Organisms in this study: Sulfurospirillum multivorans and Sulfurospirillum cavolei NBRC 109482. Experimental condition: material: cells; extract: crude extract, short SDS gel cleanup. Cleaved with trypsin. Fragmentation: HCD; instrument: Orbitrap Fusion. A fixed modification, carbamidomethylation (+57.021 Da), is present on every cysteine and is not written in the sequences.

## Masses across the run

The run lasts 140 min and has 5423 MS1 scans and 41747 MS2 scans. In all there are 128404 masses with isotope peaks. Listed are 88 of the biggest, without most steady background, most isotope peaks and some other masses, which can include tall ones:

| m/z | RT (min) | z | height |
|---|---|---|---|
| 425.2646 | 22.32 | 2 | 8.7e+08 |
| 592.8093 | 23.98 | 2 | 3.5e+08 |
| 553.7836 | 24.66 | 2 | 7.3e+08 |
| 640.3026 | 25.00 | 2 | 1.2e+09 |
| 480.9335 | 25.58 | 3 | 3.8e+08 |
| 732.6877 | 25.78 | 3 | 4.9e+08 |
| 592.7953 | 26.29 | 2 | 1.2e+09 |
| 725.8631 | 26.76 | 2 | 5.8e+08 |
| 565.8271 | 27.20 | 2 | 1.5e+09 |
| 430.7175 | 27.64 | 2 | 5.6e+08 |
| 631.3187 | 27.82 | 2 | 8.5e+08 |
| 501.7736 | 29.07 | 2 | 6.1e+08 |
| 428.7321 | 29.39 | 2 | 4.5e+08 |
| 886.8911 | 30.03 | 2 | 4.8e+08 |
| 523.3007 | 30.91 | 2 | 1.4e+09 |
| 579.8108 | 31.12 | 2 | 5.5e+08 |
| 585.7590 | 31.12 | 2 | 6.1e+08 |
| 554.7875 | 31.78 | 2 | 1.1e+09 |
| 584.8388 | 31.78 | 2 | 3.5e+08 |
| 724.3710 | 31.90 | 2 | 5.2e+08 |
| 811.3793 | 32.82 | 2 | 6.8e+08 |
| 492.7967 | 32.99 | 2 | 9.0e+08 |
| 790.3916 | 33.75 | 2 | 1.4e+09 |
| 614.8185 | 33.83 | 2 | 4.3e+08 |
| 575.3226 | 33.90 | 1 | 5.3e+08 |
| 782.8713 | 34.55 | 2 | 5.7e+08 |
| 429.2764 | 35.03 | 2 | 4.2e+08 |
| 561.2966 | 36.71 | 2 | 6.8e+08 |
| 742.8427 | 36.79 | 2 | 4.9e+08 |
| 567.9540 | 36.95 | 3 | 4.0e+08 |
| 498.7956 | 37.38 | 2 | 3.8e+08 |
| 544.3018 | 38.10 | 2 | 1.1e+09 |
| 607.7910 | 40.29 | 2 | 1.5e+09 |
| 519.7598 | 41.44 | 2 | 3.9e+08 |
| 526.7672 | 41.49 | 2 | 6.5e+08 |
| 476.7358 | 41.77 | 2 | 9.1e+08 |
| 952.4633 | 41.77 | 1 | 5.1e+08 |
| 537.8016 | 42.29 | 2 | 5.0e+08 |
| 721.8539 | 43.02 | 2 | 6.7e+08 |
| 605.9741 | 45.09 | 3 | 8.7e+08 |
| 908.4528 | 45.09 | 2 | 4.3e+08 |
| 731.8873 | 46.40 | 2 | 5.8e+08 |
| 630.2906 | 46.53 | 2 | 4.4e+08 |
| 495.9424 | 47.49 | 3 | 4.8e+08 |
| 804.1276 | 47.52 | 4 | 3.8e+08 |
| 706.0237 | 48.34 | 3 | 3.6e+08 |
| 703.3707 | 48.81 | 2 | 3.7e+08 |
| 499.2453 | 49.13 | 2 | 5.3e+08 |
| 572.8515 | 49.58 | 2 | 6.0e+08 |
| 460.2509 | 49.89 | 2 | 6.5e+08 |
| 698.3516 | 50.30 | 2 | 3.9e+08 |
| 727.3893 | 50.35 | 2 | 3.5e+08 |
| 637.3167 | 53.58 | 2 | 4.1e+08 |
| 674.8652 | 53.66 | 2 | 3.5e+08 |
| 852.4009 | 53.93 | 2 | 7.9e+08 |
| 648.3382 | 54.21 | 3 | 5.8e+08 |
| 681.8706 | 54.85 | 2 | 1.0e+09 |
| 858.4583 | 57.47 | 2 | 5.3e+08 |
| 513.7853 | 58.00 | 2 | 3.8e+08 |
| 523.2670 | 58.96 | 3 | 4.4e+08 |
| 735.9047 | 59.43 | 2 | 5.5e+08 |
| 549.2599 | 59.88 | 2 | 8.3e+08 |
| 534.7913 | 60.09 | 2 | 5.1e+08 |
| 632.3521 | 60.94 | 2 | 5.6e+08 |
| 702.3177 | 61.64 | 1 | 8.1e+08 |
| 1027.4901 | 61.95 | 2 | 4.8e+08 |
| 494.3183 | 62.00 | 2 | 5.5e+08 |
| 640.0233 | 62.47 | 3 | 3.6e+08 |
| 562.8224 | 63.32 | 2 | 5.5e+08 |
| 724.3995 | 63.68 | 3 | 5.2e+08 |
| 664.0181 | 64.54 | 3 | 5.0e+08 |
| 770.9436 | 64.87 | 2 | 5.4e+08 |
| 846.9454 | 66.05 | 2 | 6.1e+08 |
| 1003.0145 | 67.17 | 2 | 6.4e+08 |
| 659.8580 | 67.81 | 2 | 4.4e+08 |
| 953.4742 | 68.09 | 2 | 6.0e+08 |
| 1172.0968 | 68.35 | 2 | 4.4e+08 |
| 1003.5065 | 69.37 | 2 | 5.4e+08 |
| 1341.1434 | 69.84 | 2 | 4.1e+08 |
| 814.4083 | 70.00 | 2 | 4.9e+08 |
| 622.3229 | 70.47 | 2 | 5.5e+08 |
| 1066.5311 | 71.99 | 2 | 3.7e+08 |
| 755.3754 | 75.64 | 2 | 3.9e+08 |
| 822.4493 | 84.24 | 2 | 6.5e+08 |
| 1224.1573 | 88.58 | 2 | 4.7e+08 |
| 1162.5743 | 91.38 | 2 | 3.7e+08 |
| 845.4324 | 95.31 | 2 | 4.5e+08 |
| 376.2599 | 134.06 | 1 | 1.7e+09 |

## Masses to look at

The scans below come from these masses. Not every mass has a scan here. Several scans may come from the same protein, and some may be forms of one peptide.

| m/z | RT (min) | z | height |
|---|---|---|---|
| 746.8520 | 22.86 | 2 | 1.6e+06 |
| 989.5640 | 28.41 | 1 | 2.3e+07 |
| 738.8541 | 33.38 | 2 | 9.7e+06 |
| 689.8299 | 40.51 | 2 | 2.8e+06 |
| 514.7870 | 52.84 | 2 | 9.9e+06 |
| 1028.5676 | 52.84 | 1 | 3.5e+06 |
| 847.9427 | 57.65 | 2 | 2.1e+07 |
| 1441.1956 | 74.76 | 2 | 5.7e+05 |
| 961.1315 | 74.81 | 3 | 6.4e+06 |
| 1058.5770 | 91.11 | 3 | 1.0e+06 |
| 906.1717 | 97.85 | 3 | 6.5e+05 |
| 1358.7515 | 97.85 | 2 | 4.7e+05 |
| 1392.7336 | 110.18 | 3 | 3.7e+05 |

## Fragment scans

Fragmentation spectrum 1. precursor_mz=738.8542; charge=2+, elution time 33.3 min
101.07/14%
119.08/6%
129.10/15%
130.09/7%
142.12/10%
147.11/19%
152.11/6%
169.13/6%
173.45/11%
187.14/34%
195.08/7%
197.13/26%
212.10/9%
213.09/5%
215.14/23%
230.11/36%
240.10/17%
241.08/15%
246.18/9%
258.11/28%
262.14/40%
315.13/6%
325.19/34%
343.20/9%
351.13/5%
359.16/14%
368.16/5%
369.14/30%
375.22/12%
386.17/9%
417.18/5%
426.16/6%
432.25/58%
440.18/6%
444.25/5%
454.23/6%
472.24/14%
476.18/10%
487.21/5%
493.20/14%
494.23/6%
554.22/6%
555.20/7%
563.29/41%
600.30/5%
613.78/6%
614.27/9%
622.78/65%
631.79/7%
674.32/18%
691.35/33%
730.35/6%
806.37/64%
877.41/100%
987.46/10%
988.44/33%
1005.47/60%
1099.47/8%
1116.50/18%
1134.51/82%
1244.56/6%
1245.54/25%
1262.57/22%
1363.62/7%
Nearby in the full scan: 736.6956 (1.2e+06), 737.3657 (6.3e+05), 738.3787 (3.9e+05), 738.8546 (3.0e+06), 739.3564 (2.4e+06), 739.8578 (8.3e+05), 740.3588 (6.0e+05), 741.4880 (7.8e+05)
Candidates, best first:
1. LTQEQADQMGLDK | 0.99
Source protein: Peptidyl-prolyl cis-trans isomerase (SMUL_2042, A0AA86APA5)
Ions assigned: 147.11 y1; 262.14 y2; 375.22 y3; 432.25 y4; 563.29 y5; 691.35 y6; 806.37 y7; 877.41 y8; 1005.47 y9; 1134.51 y10; 1262.57 y11; 631.79 y11^2+; 1363.62 y12; 215.14 b2; 343.20 b3; 472.24 b4; 600.30 b5; 129.10 y1-H2O; 130.09 y1-NH3; 674.32 y6-NH3; 987.46 y9-H2O; 988.44 y9-NH3; 494.23 y9-H2O^2+; 1116.50 y10-H2O; 1244.56 y11-H2O; 1245.54 y11-NH3; 622.78 y11-H2O^2+; 197.13 b2-H2O; 325.19 b3-H2O; 454.23 b4-H2O; 187.14 a2; 444.25 a4; 730.35 parent-NH3^2+; 212.10 internal TQ-H2O; 230.11 internal TQ; 240.10 internal QE-H2O; 258.11 internal QE; 315.13 internal QAD; 359.16 internal TQE; 368.16 internal QEQ-H2O; 386.17 internal QEQ; 417.18 internal MGLD; 487.21 internal TQEQ; 101.07 imm Q

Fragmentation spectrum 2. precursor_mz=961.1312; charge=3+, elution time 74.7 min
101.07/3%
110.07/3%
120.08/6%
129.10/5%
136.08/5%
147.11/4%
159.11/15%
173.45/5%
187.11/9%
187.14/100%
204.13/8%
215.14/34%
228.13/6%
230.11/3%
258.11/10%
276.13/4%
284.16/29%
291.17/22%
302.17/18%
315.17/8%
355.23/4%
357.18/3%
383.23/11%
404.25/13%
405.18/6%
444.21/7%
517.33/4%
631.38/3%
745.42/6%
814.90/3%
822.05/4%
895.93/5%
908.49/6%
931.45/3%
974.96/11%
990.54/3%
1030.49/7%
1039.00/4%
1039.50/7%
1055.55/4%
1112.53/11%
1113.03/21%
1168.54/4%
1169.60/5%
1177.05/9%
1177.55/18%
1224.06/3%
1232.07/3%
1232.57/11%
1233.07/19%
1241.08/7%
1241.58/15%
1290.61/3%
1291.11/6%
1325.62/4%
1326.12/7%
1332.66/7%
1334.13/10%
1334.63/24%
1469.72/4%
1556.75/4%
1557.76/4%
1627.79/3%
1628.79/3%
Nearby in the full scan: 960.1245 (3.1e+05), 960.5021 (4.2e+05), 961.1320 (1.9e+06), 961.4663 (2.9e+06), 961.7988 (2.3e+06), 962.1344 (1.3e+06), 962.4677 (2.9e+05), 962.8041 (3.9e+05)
Candidates, best first:
1. TISVQEFQSAYASHYNFYNNLLSGK | 0.99
Source protein: Peptidyl-prolyl cis-trans isomerase (SMUL_2042, A0AA86APA5)
Ions assigned: 147.11 y1; 204.13 y2; 291.17 y3; 404.25 y4; 517.33 y5; 631.38 y6; 745.42 y7; 908.49 y8; 1055.55 y9; 1169.60 y10; 1332.66 y11; 1469.72 y12; 1556.75 y13; 1627.79 y14; 895.93 y15^2+; 931.45 y16^2+; 974.96 y17^2+; 1039.00 y18^2+; 1112.53 y19^2+; 1177.05 y20^2+; 1241.08 y21^2+; 1290.61 y22^2+; 1334.13 y23^2+; 215.14 b2; 302.17 b3; 129.10 y1-H2O; 187.11 y2-NH3; 1030.49 y18-NH3^2+; 1168.54 y20-NH3^2+; 1232.07 y21-H2O^2+; 1232.57 y21-NH3^2+; 284.16 b3-H2O; 383.23 b4-H2O; 187.14 a2; 228.13 internal VQ; 230.11 internal QE-CO; 258.11 internal QE; 276.13 internal FQ; 315.17 internal SVQ; 357.18 internal VQE; 405.18 internal QEF; 444.21 internal SVQE; 101.07 imm Q; 110.07 imm H; 120.08 imm F; 136.08 imm Y; 1039.50 y18^2+ 13C; 1113.03 y19^2+ 13C; 1177.55 y20^2+ 13C; 1233.07 y21-NH3^2+ 13C; 1241.58 y21^2+ 13C; 1291.11 y22^2+ 13C; 1334.63 y23^2+ 13C; 1557.76 y13 13C; 1628.79 y14 13C

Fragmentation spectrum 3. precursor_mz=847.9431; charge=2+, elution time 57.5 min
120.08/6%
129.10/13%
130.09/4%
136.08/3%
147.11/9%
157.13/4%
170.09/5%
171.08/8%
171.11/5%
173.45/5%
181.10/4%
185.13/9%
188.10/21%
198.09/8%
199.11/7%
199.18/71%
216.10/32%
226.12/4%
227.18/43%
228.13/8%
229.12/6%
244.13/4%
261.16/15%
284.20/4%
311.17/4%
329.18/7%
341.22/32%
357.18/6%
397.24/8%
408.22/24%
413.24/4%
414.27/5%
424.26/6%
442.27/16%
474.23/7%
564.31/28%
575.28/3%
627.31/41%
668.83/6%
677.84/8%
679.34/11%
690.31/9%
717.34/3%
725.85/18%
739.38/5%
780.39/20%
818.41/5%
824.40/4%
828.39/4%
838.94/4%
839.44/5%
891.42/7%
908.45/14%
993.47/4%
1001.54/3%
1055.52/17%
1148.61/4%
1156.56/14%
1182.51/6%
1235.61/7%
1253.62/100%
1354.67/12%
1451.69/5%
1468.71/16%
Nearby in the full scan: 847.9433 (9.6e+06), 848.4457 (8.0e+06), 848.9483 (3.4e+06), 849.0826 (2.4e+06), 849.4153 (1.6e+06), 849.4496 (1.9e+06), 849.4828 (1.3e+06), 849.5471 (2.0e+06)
Candidates, best first:
1. LINTPTFQTDGVFNK | 0.99
Source protein: Peptidyl-prolyl cis-trans isomerase (SMUL_2042, A0AA86APA5)
Ions assigned: 147.11 y1; 261.16 y2; 408.22 y3; 564.31 y5; 679.34 y6; 780.39 y7; 908.45 y8; 1055.52 y9; 1156.56 y10; 1253.62 y11; 627.31 y11^2+; 1354.67 y12; 677.84 y12^2+; 1468.71 y13; 227.18 b2; 341.22 b3; 442.27 b4; 129.10 y1-H2O; 130.09 y1-NH3; 244.13 y2-NH3; 891.42 y8-NH3; 1235.61 y11-H2O; 668.83 y12-H2O^2+; 1451.69 y13-NH3; 725.85 y13-H2O^2+; 424.26 b4-H2O; 199.18 a2; 414.27 a4; 838.94 parent-H2O^2+; 839.44 parent-NH3^2+; 171.11 internal TP-CO; 181.10 internal TP-H2O; 188.10 internal NT-CO; 198.09 internal NT-H2O; 199.11 internal TP; 216.10 internal NT; 228.13 internal IN; 311.17 internal INT-H2O; 329.18 internal INT; 474.23 internal PTFQ; 575.28 internal PTFQT; 690.31 internal PTFQTD; 120.08 imm F
Probable co-eluting peptide: ALVEVNDEAGFEAMAK (2+), giving 185.13 b2; 284.20 b3; 413.24 b4; 824.40 y8; 1182.51 y11

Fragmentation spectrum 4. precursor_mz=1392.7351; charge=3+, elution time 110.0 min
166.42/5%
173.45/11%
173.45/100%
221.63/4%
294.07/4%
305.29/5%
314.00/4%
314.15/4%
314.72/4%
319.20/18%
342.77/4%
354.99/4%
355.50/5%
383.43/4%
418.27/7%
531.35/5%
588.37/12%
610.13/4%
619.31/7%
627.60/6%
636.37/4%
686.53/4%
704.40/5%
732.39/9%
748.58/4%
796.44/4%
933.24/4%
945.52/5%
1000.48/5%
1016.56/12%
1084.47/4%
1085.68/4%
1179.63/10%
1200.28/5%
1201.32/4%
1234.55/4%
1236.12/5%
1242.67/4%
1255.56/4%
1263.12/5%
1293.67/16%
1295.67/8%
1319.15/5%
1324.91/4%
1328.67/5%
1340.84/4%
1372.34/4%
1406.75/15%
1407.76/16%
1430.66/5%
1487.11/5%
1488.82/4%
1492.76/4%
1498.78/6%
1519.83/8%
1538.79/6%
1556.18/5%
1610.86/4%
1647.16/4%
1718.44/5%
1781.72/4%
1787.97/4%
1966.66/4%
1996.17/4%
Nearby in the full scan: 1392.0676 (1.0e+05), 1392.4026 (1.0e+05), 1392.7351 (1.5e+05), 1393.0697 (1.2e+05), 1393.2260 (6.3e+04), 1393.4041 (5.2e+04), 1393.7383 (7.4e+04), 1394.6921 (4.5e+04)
Candidates, best first:
1. LTQEQADQMGLDKIVMNTLVNQALLLNYADEIGLVATK isolated at M+2 | 0.85
Source protein: Peptidyl-prolyl cis-trans isomerase (SMUL_2042, A0AA86APA5)
Ions assigned: 319.20 y3; 418.27 y4; 531.35 y5; 588.37 y6; 945.52 y9; 1016.56 y10; 1179.63 y11; 1293.67 y12; 1406.75 y13; 1519.83 y14; 1236.12 b22^2+; 1084.47 b10-H2O; 1000.48 b18-NH3^2+; 1263.12 b23-NH3^2+; 314.15 internal NQA; 1407.76 y13 13C

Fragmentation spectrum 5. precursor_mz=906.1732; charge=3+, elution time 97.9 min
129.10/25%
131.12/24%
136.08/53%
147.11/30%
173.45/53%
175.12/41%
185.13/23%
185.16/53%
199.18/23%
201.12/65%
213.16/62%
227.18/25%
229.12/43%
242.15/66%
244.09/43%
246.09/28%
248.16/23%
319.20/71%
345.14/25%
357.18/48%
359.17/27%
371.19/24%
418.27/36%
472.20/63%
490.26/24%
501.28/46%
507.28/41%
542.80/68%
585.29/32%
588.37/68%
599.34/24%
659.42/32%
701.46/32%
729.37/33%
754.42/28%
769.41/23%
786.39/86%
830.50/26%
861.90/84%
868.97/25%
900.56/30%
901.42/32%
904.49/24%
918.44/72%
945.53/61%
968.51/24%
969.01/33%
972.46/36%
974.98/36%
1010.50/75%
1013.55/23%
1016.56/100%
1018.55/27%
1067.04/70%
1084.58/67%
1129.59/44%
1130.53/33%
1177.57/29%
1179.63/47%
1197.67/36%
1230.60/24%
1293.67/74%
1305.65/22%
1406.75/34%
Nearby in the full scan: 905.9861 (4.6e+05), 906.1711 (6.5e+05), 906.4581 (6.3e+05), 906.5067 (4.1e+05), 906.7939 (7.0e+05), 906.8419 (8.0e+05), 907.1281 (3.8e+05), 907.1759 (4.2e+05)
Candidates, best first:
1. IVMNTLVNQALLLNYADEIGLVATK | 0.99
Source protein: Peptidyl-prolyl cis-trans isomerase (SMUL_2042, A0AA86APA5)
Ions assigned: 147.11 y1; 248.16 y2; 319.20 y3; 418.27 y4; 588.37 y6; 701.46 y7; 830.50 y8; 945.53 y9; 1016.56 y10; 1179.63 y11; 1293.67 y12; 1406.75 y13; 213.16 b2; 1013.55 b9; 1084.58 b10; 1197.67 b11; 129.10 y1-H2O; 201.12 y4-NH3^2+; 754.42 b7-NH3; 185.16 a2; 136.08 imm Y

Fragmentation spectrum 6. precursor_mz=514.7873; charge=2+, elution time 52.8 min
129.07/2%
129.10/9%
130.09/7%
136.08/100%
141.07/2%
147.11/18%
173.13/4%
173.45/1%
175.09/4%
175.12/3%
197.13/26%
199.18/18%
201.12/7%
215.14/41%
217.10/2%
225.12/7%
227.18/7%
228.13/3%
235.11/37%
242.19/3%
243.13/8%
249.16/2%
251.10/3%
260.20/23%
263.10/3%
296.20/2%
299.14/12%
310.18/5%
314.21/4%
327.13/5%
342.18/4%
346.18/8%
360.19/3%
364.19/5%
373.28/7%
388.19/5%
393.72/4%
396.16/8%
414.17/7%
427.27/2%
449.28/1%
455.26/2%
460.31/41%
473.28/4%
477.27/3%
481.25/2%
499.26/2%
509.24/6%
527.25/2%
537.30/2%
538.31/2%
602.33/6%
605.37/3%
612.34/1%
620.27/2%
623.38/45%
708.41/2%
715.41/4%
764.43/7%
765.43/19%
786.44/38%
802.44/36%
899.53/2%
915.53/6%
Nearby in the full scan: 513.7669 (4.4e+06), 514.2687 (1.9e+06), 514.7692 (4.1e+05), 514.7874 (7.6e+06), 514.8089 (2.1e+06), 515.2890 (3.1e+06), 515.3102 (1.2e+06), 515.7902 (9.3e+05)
Candidates, best first:
1. ELYYSILK | 0.99
Source protein: Peptidyl-prolyl cis-trans isomerase (SMUL_2042, A0AA86APA5)
Ions assigned: 147.11 y1; 260.20 y2; 373.28 y3; 460.31 y4; 623.38 y5; 786.44 y6; 393.72 y6^2+; 899.53 y7; 243.13 b2; 129.10 y1-H2O; 130.09 y1-NH3; 242.19 y2-H2O; 605.37 y5-H2O; 225.12 b2-H2O; 388.19 b3-H2O; 215.14 a2; 173.13 internal SI-CO; 199.18 internal IL-CO; 201.12 internal SI; 227.18 internal IL; 251.10 internal YS; 296.20 internal SIL-H2O; 299.14 internal YY-CO; 314.21 internal SIL; 327.13 internal YY; 346.18 internal YSI-H2O; 364.19 internal YSI; 396.16 internal YYS-H2O; 414.17 internal YYS; 477.27 internal YSIL; 527.25 internal LYYS; 136.08 imm Y

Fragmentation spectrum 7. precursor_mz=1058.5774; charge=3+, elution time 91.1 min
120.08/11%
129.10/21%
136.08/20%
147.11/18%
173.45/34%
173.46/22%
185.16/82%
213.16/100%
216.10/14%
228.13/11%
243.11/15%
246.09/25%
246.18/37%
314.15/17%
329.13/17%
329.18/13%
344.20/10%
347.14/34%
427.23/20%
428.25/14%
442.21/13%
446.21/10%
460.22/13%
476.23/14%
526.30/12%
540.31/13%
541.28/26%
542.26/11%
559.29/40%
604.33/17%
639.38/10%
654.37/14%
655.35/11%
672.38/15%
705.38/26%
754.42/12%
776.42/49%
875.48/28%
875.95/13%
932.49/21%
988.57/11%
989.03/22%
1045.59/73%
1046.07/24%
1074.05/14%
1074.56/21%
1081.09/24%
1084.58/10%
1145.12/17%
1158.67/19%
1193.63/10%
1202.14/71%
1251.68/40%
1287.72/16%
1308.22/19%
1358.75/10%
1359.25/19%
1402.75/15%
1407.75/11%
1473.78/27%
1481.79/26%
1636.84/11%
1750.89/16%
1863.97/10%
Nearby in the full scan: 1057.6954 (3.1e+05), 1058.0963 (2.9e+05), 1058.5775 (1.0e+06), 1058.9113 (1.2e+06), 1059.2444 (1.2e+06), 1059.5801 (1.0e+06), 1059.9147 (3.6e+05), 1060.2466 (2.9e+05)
Compared with scan 5, the neutral mass is about 457.21 Da heavier. The peaks in common include scan 5's b2, b10 and y1. Moved by the same mass: scan 5's y2 to 705.38 (y6 here), y3 to 776.42 (y7 here), y4 to 875.48 (y8 here), y6 to 1045.59 (y10 here), y7 to 1158.67 (y11 here).
Candidates, best first:
1. IVMNTLVNQALLLNYADEIGLVATKDDVK | 0.99
Source protein: Peptidyl-prolyl cis-trans isomerase (SMUL_2042, A0AA86APA5)
Ions assigned: 147.11 y1; 246.18 y2; 476.23 y4; 604.33 y5; 705.38 y6; 776.42 y7; 875.48 y8; 988.57 y9; 1045.59 y10; 1158.67 y11; 1287.72 y12; 1402.75 y13; 1473.78 y14; 1636.84 y15; 1750.89 y16; 875.95 y16^2+; 1863.97 y17; 932.49 y17^2+; 989.03 y18^2+; 1081.09 y20^2+; 1145.12 y21^2+; 1202.14 y22^2+; 1251.68 y23^2+; 1308.22 y24^2+; 1358.75 y25^2+; 213.16 b2; 344.20 b3; 559.29 b5; 672.38 b6; 1084.58 b10; 129.10 y1-H2O; 1193.63 y22-NH3^2+; 541.28 b5-H2O; 542.26 b5-NH3; 654.37 b6-H2O; 655.35 b6-NH3; 754.42 b7-NH3; 185.16 a2; 216.10 internal NT; 228.13 internal LN; 243.11 internal NQ; 246.09 internal MN; 314.15 internal NQA; 329.13 internal MNT-H2O; 329.18 internal NTL; 347.14 internal MNT; 427.23 internal NQAL; 428.25 internal NTLV; 446.21 internal VMNT; 460.22 internal MNTL; 136.08 imm Y; 1359.25 y25^2+ 13C

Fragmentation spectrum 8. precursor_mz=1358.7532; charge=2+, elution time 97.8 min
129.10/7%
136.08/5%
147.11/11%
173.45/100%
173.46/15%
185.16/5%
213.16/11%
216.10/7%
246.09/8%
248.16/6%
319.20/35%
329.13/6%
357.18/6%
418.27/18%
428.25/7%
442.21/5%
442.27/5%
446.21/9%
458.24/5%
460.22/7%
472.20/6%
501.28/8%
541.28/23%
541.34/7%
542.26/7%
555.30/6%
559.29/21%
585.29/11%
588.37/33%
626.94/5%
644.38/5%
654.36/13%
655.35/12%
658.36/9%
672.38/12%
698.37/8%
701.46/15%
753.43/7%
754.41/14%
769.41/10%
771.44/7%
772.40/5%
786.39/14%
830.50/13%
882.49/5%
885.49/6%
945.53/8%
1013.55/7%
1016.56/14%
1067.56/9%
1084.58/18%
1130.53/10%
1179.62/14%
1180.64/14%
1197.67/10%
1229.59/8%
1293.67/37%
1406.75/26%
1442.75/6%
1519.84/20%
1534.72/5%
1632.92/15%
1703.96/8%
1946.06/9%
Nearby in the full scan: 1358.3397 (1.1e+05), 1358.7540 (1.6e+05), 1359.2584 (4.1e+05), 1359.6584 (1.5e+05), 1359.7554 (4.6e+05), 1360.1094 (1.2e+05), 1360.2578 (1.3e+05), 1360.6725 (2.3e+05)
The same neutral mass as scan 5, in a different charge state and at about the same time. The peaks in common include that scan's y6, y7, y8, y9, y10, y11, y12 and y13.
Candidates, best first:
1. IVMNTLVNQALLLNYADEIGLVATK | 0.99
Source protein: Peptidyl-prolyl cis-trans isomerase (SMUL_2042, A0AA86APA5)
Ions assigned: 147.11 y1; 248.16 y2; 319.20 y3; 418.27 y4; 588.37 y6; 701.46 y7; 830.50 y8; 945.53 y9; 1016.56 y10; 1179.62 y11; 1293.67 y12; 1406.75 y13; 1519.84 y14; 1632.92 y15; 1703.96 y16; 1946.06 y18; 213.16 b2; 458.24 b4; 559.29 b5; 672.38 b6; 771.44 b7; 885.49 b8; 1013.55 b9; 1084.58 b10; 1197.67 b11; 129.10 y1-H2O; 541.28 b5-H2O; 542.26 b5-NH3; 654.36 b6-H2O; 655.35 b6-NH3; 753.43 b7-H2O; 754.41 b7-NH3; 1067.56 b10-NH3; 1180.64 b11-NH3; 185.16 a2; 644.38 a6; 216.10 internal NT; 246.09 internal MN; 428.25 internal NTLV; 446.21 internal VMNT; 460.22 internal MNTL; 136.08 imm Y

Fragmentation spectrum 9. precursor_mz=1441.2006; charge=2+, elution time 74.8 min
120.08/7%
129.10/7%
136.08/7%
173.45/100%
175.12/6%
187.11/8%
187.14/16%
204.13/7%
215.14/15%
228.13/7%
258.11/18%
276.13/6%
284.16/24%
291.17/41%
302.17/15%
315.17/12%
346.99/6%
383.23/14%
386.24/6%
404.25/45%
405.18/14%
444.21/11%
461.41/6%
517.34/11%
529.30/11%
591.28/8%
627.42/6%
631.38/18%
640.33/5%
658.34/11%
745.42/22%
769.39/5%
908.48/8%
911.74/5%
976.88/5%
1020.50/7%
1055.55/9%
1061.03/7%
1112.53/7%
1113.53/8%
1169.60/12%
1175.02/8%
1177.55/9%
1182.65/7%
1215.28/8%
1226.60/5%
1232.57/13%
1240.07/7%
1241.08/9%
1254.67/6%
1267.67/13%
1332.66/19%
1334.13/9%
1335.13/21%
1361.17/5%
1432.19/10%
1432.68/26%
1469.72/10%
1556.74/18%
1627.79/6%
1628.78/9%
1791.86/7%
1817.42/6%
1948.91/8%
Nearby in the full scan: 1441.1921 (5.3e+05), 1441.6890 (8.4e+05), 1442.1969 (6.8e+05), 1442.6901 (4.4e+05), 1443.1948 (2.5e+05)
The same neutral mass as scan 2, at another charge and at about the same time. Recurring here: that scan's y10, y11, y12, y13, y14, y19^2+, y21^2+ and y23^2+.
Candidates, best first:
1. TISVQEFQSAYASHYNFYNNLLSGK | 0.99
Source protein: Peptidyl-prolyl cis-trans isomerase (SMUL_2042, A0AA86APA5)
Ions assigned: 204.13 y2; 291.17 y3; 404.25 y4; 517.34 y5; 631.38 y6; 745.42 y7; 908.48 y8; 1055.55 y9; 1169.60 y10; 1332.66 y11; 1469.72 y12; 1556.74 y13; 1627.79 y14; 1948.91 y17; 1112.53 y19^2+; 1241.08 y21^2+; 1334.13 y23^2+; 215.14 b2; 302.17 b3; 529.30 b5; 658.34 b6; 1020.50 b9; 129.10 y1-H2O; 187.11 y2-NH3; 386.24 y4-H2O; 1232.57 y21-NH3^2+; 284.16 b3-H2O; 383.23 b4-H2O; 640.33 b6-H2O; 187.14 a2; 1432.19 parent-H2O^2+; 1432.68 parent-NH3^2+; 228.13 internal VQ; 258.11 internal QE; 276.13 internal FQ; 315.17 internal SVQ; 405.18 internal QEF; 444.21 internal SVQE; 120.08 imm F; 136.08 imm Y

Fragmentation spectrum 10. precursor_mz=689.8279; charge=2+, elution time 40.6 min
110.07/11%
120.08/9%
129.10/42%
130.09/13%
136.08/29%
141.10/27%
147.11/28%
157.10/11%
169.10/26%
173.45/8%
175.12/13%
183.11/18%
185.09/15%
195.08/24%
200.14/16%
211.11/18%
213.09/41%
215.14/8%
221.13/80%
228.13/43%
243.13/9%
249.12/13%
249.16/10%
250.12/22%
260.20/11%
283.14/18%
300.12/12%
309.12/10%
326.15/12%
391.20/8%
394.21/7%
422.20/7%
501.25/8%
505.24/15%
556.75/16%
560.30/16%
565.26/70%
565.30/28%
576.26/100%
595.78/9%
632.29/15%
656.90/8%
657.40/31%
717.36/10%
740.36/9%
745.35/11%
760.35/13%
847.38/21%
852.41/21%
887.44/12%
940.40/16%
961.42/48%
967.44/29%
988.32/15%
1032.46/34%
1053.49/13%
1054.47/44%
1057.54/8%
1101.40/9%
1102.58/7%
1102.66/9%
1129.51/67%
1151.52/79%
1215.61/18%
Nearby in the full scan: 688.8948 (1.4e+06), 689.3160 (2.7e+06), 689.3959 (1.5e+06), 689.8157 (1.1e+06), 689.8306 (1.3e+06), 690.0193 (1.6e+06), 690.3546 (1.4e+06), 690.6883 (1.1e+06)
Candidates, best first:
1. INPSDYENGLEK | 0.98
Source protein: Peptidyl-prolyl cis-trans isomerase (SMUL_2042, A0AA86APA5)
Ions assigned: 147.11 y1; 560.30 y5; 852.41 y7; 967.44 y8; 1054.47 y9; 1151.52 y10; 576.26 y10^2+; 228.13 b2; 129.10 y1-H2O; 130.09 y1-NH3; 211.11 b2-NH3; 394.21 b4-H2O; 200.14 a2; 300.12 internal PSD; 136.08 imm Y

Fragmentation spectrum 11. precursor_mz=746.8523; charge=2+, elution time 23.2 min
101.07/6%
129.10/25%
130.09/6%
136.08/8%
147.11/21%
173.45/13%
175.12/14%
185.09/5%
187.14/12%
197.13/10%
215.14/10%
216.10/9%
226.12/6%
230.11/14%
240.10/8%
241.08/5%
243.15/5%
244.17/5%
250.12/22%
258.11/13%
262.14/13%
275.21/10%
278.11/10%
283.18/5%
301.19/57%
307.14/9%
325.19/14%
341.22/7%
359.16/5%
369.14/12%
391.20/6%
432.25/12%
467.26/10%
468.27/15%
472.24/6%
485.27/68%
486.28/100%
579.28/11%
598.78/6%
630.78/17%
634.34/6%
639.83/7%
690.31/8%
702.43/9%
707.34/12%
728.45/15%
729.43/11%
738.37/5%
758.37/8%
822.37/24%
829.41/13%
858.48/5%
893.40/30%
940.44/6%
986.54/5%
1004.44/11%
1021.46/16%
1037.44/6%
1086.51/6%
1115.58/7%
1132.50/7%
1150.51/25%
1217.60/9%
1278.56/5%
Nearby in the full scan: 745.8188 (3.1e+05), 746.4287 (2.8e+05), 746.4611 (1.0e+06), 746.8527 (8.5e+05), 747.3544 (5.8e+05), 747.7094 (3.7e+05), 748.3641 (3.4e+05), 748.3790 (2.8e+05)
Compared with scan 1, the neutral mass is about 16.00 Da heavier. Shared peaks include that scan's b2, b4, y1, y2 and y4. Shifted by that mass: that scan's y5 to 579.28, y6 to 707.34, y7 to 822.37, y8 to 893.40, y9 to 1021.46.
Candidates, best first:
1. LTQEQADQM[+15.9949]GLDK | 0.99
Source protein: Peptidyl-prolyl cis-trans isomerase (SMUL_2042, A0AA86APA5)
Ions assigned: 147.11 y1; 262.14 y2; 432.25 y4; 579.28 y5; 707.34 y6; 822.37 y7; 893.40 y8; 1021.46 y9; 1150.51 y10; 1278.56 y11; 690.31 y12^2+; 215.14 b2; 472.24 b4; 129.10 y1-H2O; 130.09 y1-NH3; 758.37 y7-CH4SO; 829.41 y8-CH4SO; 1004.44 y9-NH3; 1086.51 y10-CH4SO; 1132.50 y10-H2O; 630.78 y11-H2O^2+; 197.13 b2-H2O; 325.19 b3-H2O; 187.14 a2; 359.16 internal TQE; 101.07 imm Q

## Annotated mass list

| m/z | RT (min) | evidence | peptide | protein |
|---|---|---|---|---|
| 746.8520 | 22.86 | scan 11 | LTQEQADQM[+15.9949]GLDK | Peptidyl-prolyl cis-trans isomerase (A0AA86APA5) |
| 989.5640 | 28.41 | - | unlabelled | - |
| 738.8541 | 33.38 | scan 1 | LTQEQADQMGLDK | Peptidyl-prolyl cis-trans isomerase (A0AA86APA5) |
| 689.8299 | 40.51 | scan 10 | INPSDYENGLEK | Peptidyl-prolyl cis-trans isomerase (A0AA86APA5) |
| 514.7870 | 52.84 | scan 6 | ELYYSILK | Peptidyl-prolyl cis-trans isomerase (A0AA86APA5) |
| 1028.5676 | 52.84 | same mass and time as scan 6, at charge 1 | ELYYSILK | Peptidyl-prolyl cis-trans isomerase (A0AA86APA5) |
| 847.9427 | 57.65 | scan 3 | LINTPTFQTDGVFNK | Peptidyl-prolyl cis-trans isomerase (A0AA86APA5) |
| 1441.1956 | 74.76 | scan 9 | TISVQEFQSAYASHYNFYNNLLSGK | Peptidyl-prolyl cis-trans isomerase (A0AA86APA5) |
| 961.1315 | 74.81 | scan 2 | TISVQEFQSAYASHYNFYNNLLSGK | Peptidyl-prolyl cis-trans isomerase (A0AA86APA5) |
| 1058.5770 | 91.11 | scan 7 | IVMNTLVNQALLLNYADEIGLVATKDDVK | Peptidyl-prolyl cis-trans isomerase (A0AA86APA5) |
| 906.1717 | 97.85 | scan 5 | IVMNTLVNQALLLNYADEIGLVATK | Peptidyl-prolyl cis-trans isomerase (A0AA86APA5) |
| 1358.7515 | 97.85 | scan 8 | IVMNTLVNQALLLNYADEIGLVATK | Peptidyl-prolyl cis-trans isomerase (A0AA86APA5) |
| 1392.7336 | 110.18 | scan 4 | LTQEQADQMGLDKIVMNTLVNQALLLNYADEIGLVATK isolated at M+2 | Peptidyl-prolyl cis-trans isomerase (A0AA86APA5) |

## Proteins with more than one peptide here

- Scans 1, 2, 3, 4, 5, 6, 7, 8, 9, 10 and 11: 8 peptides of Peptidyl-prolyl cis-trans isomerase (SMUL_2042, A0AA86APA5). These scans cover residues 47-113, 116-138 and 142-153 of its 482 residues.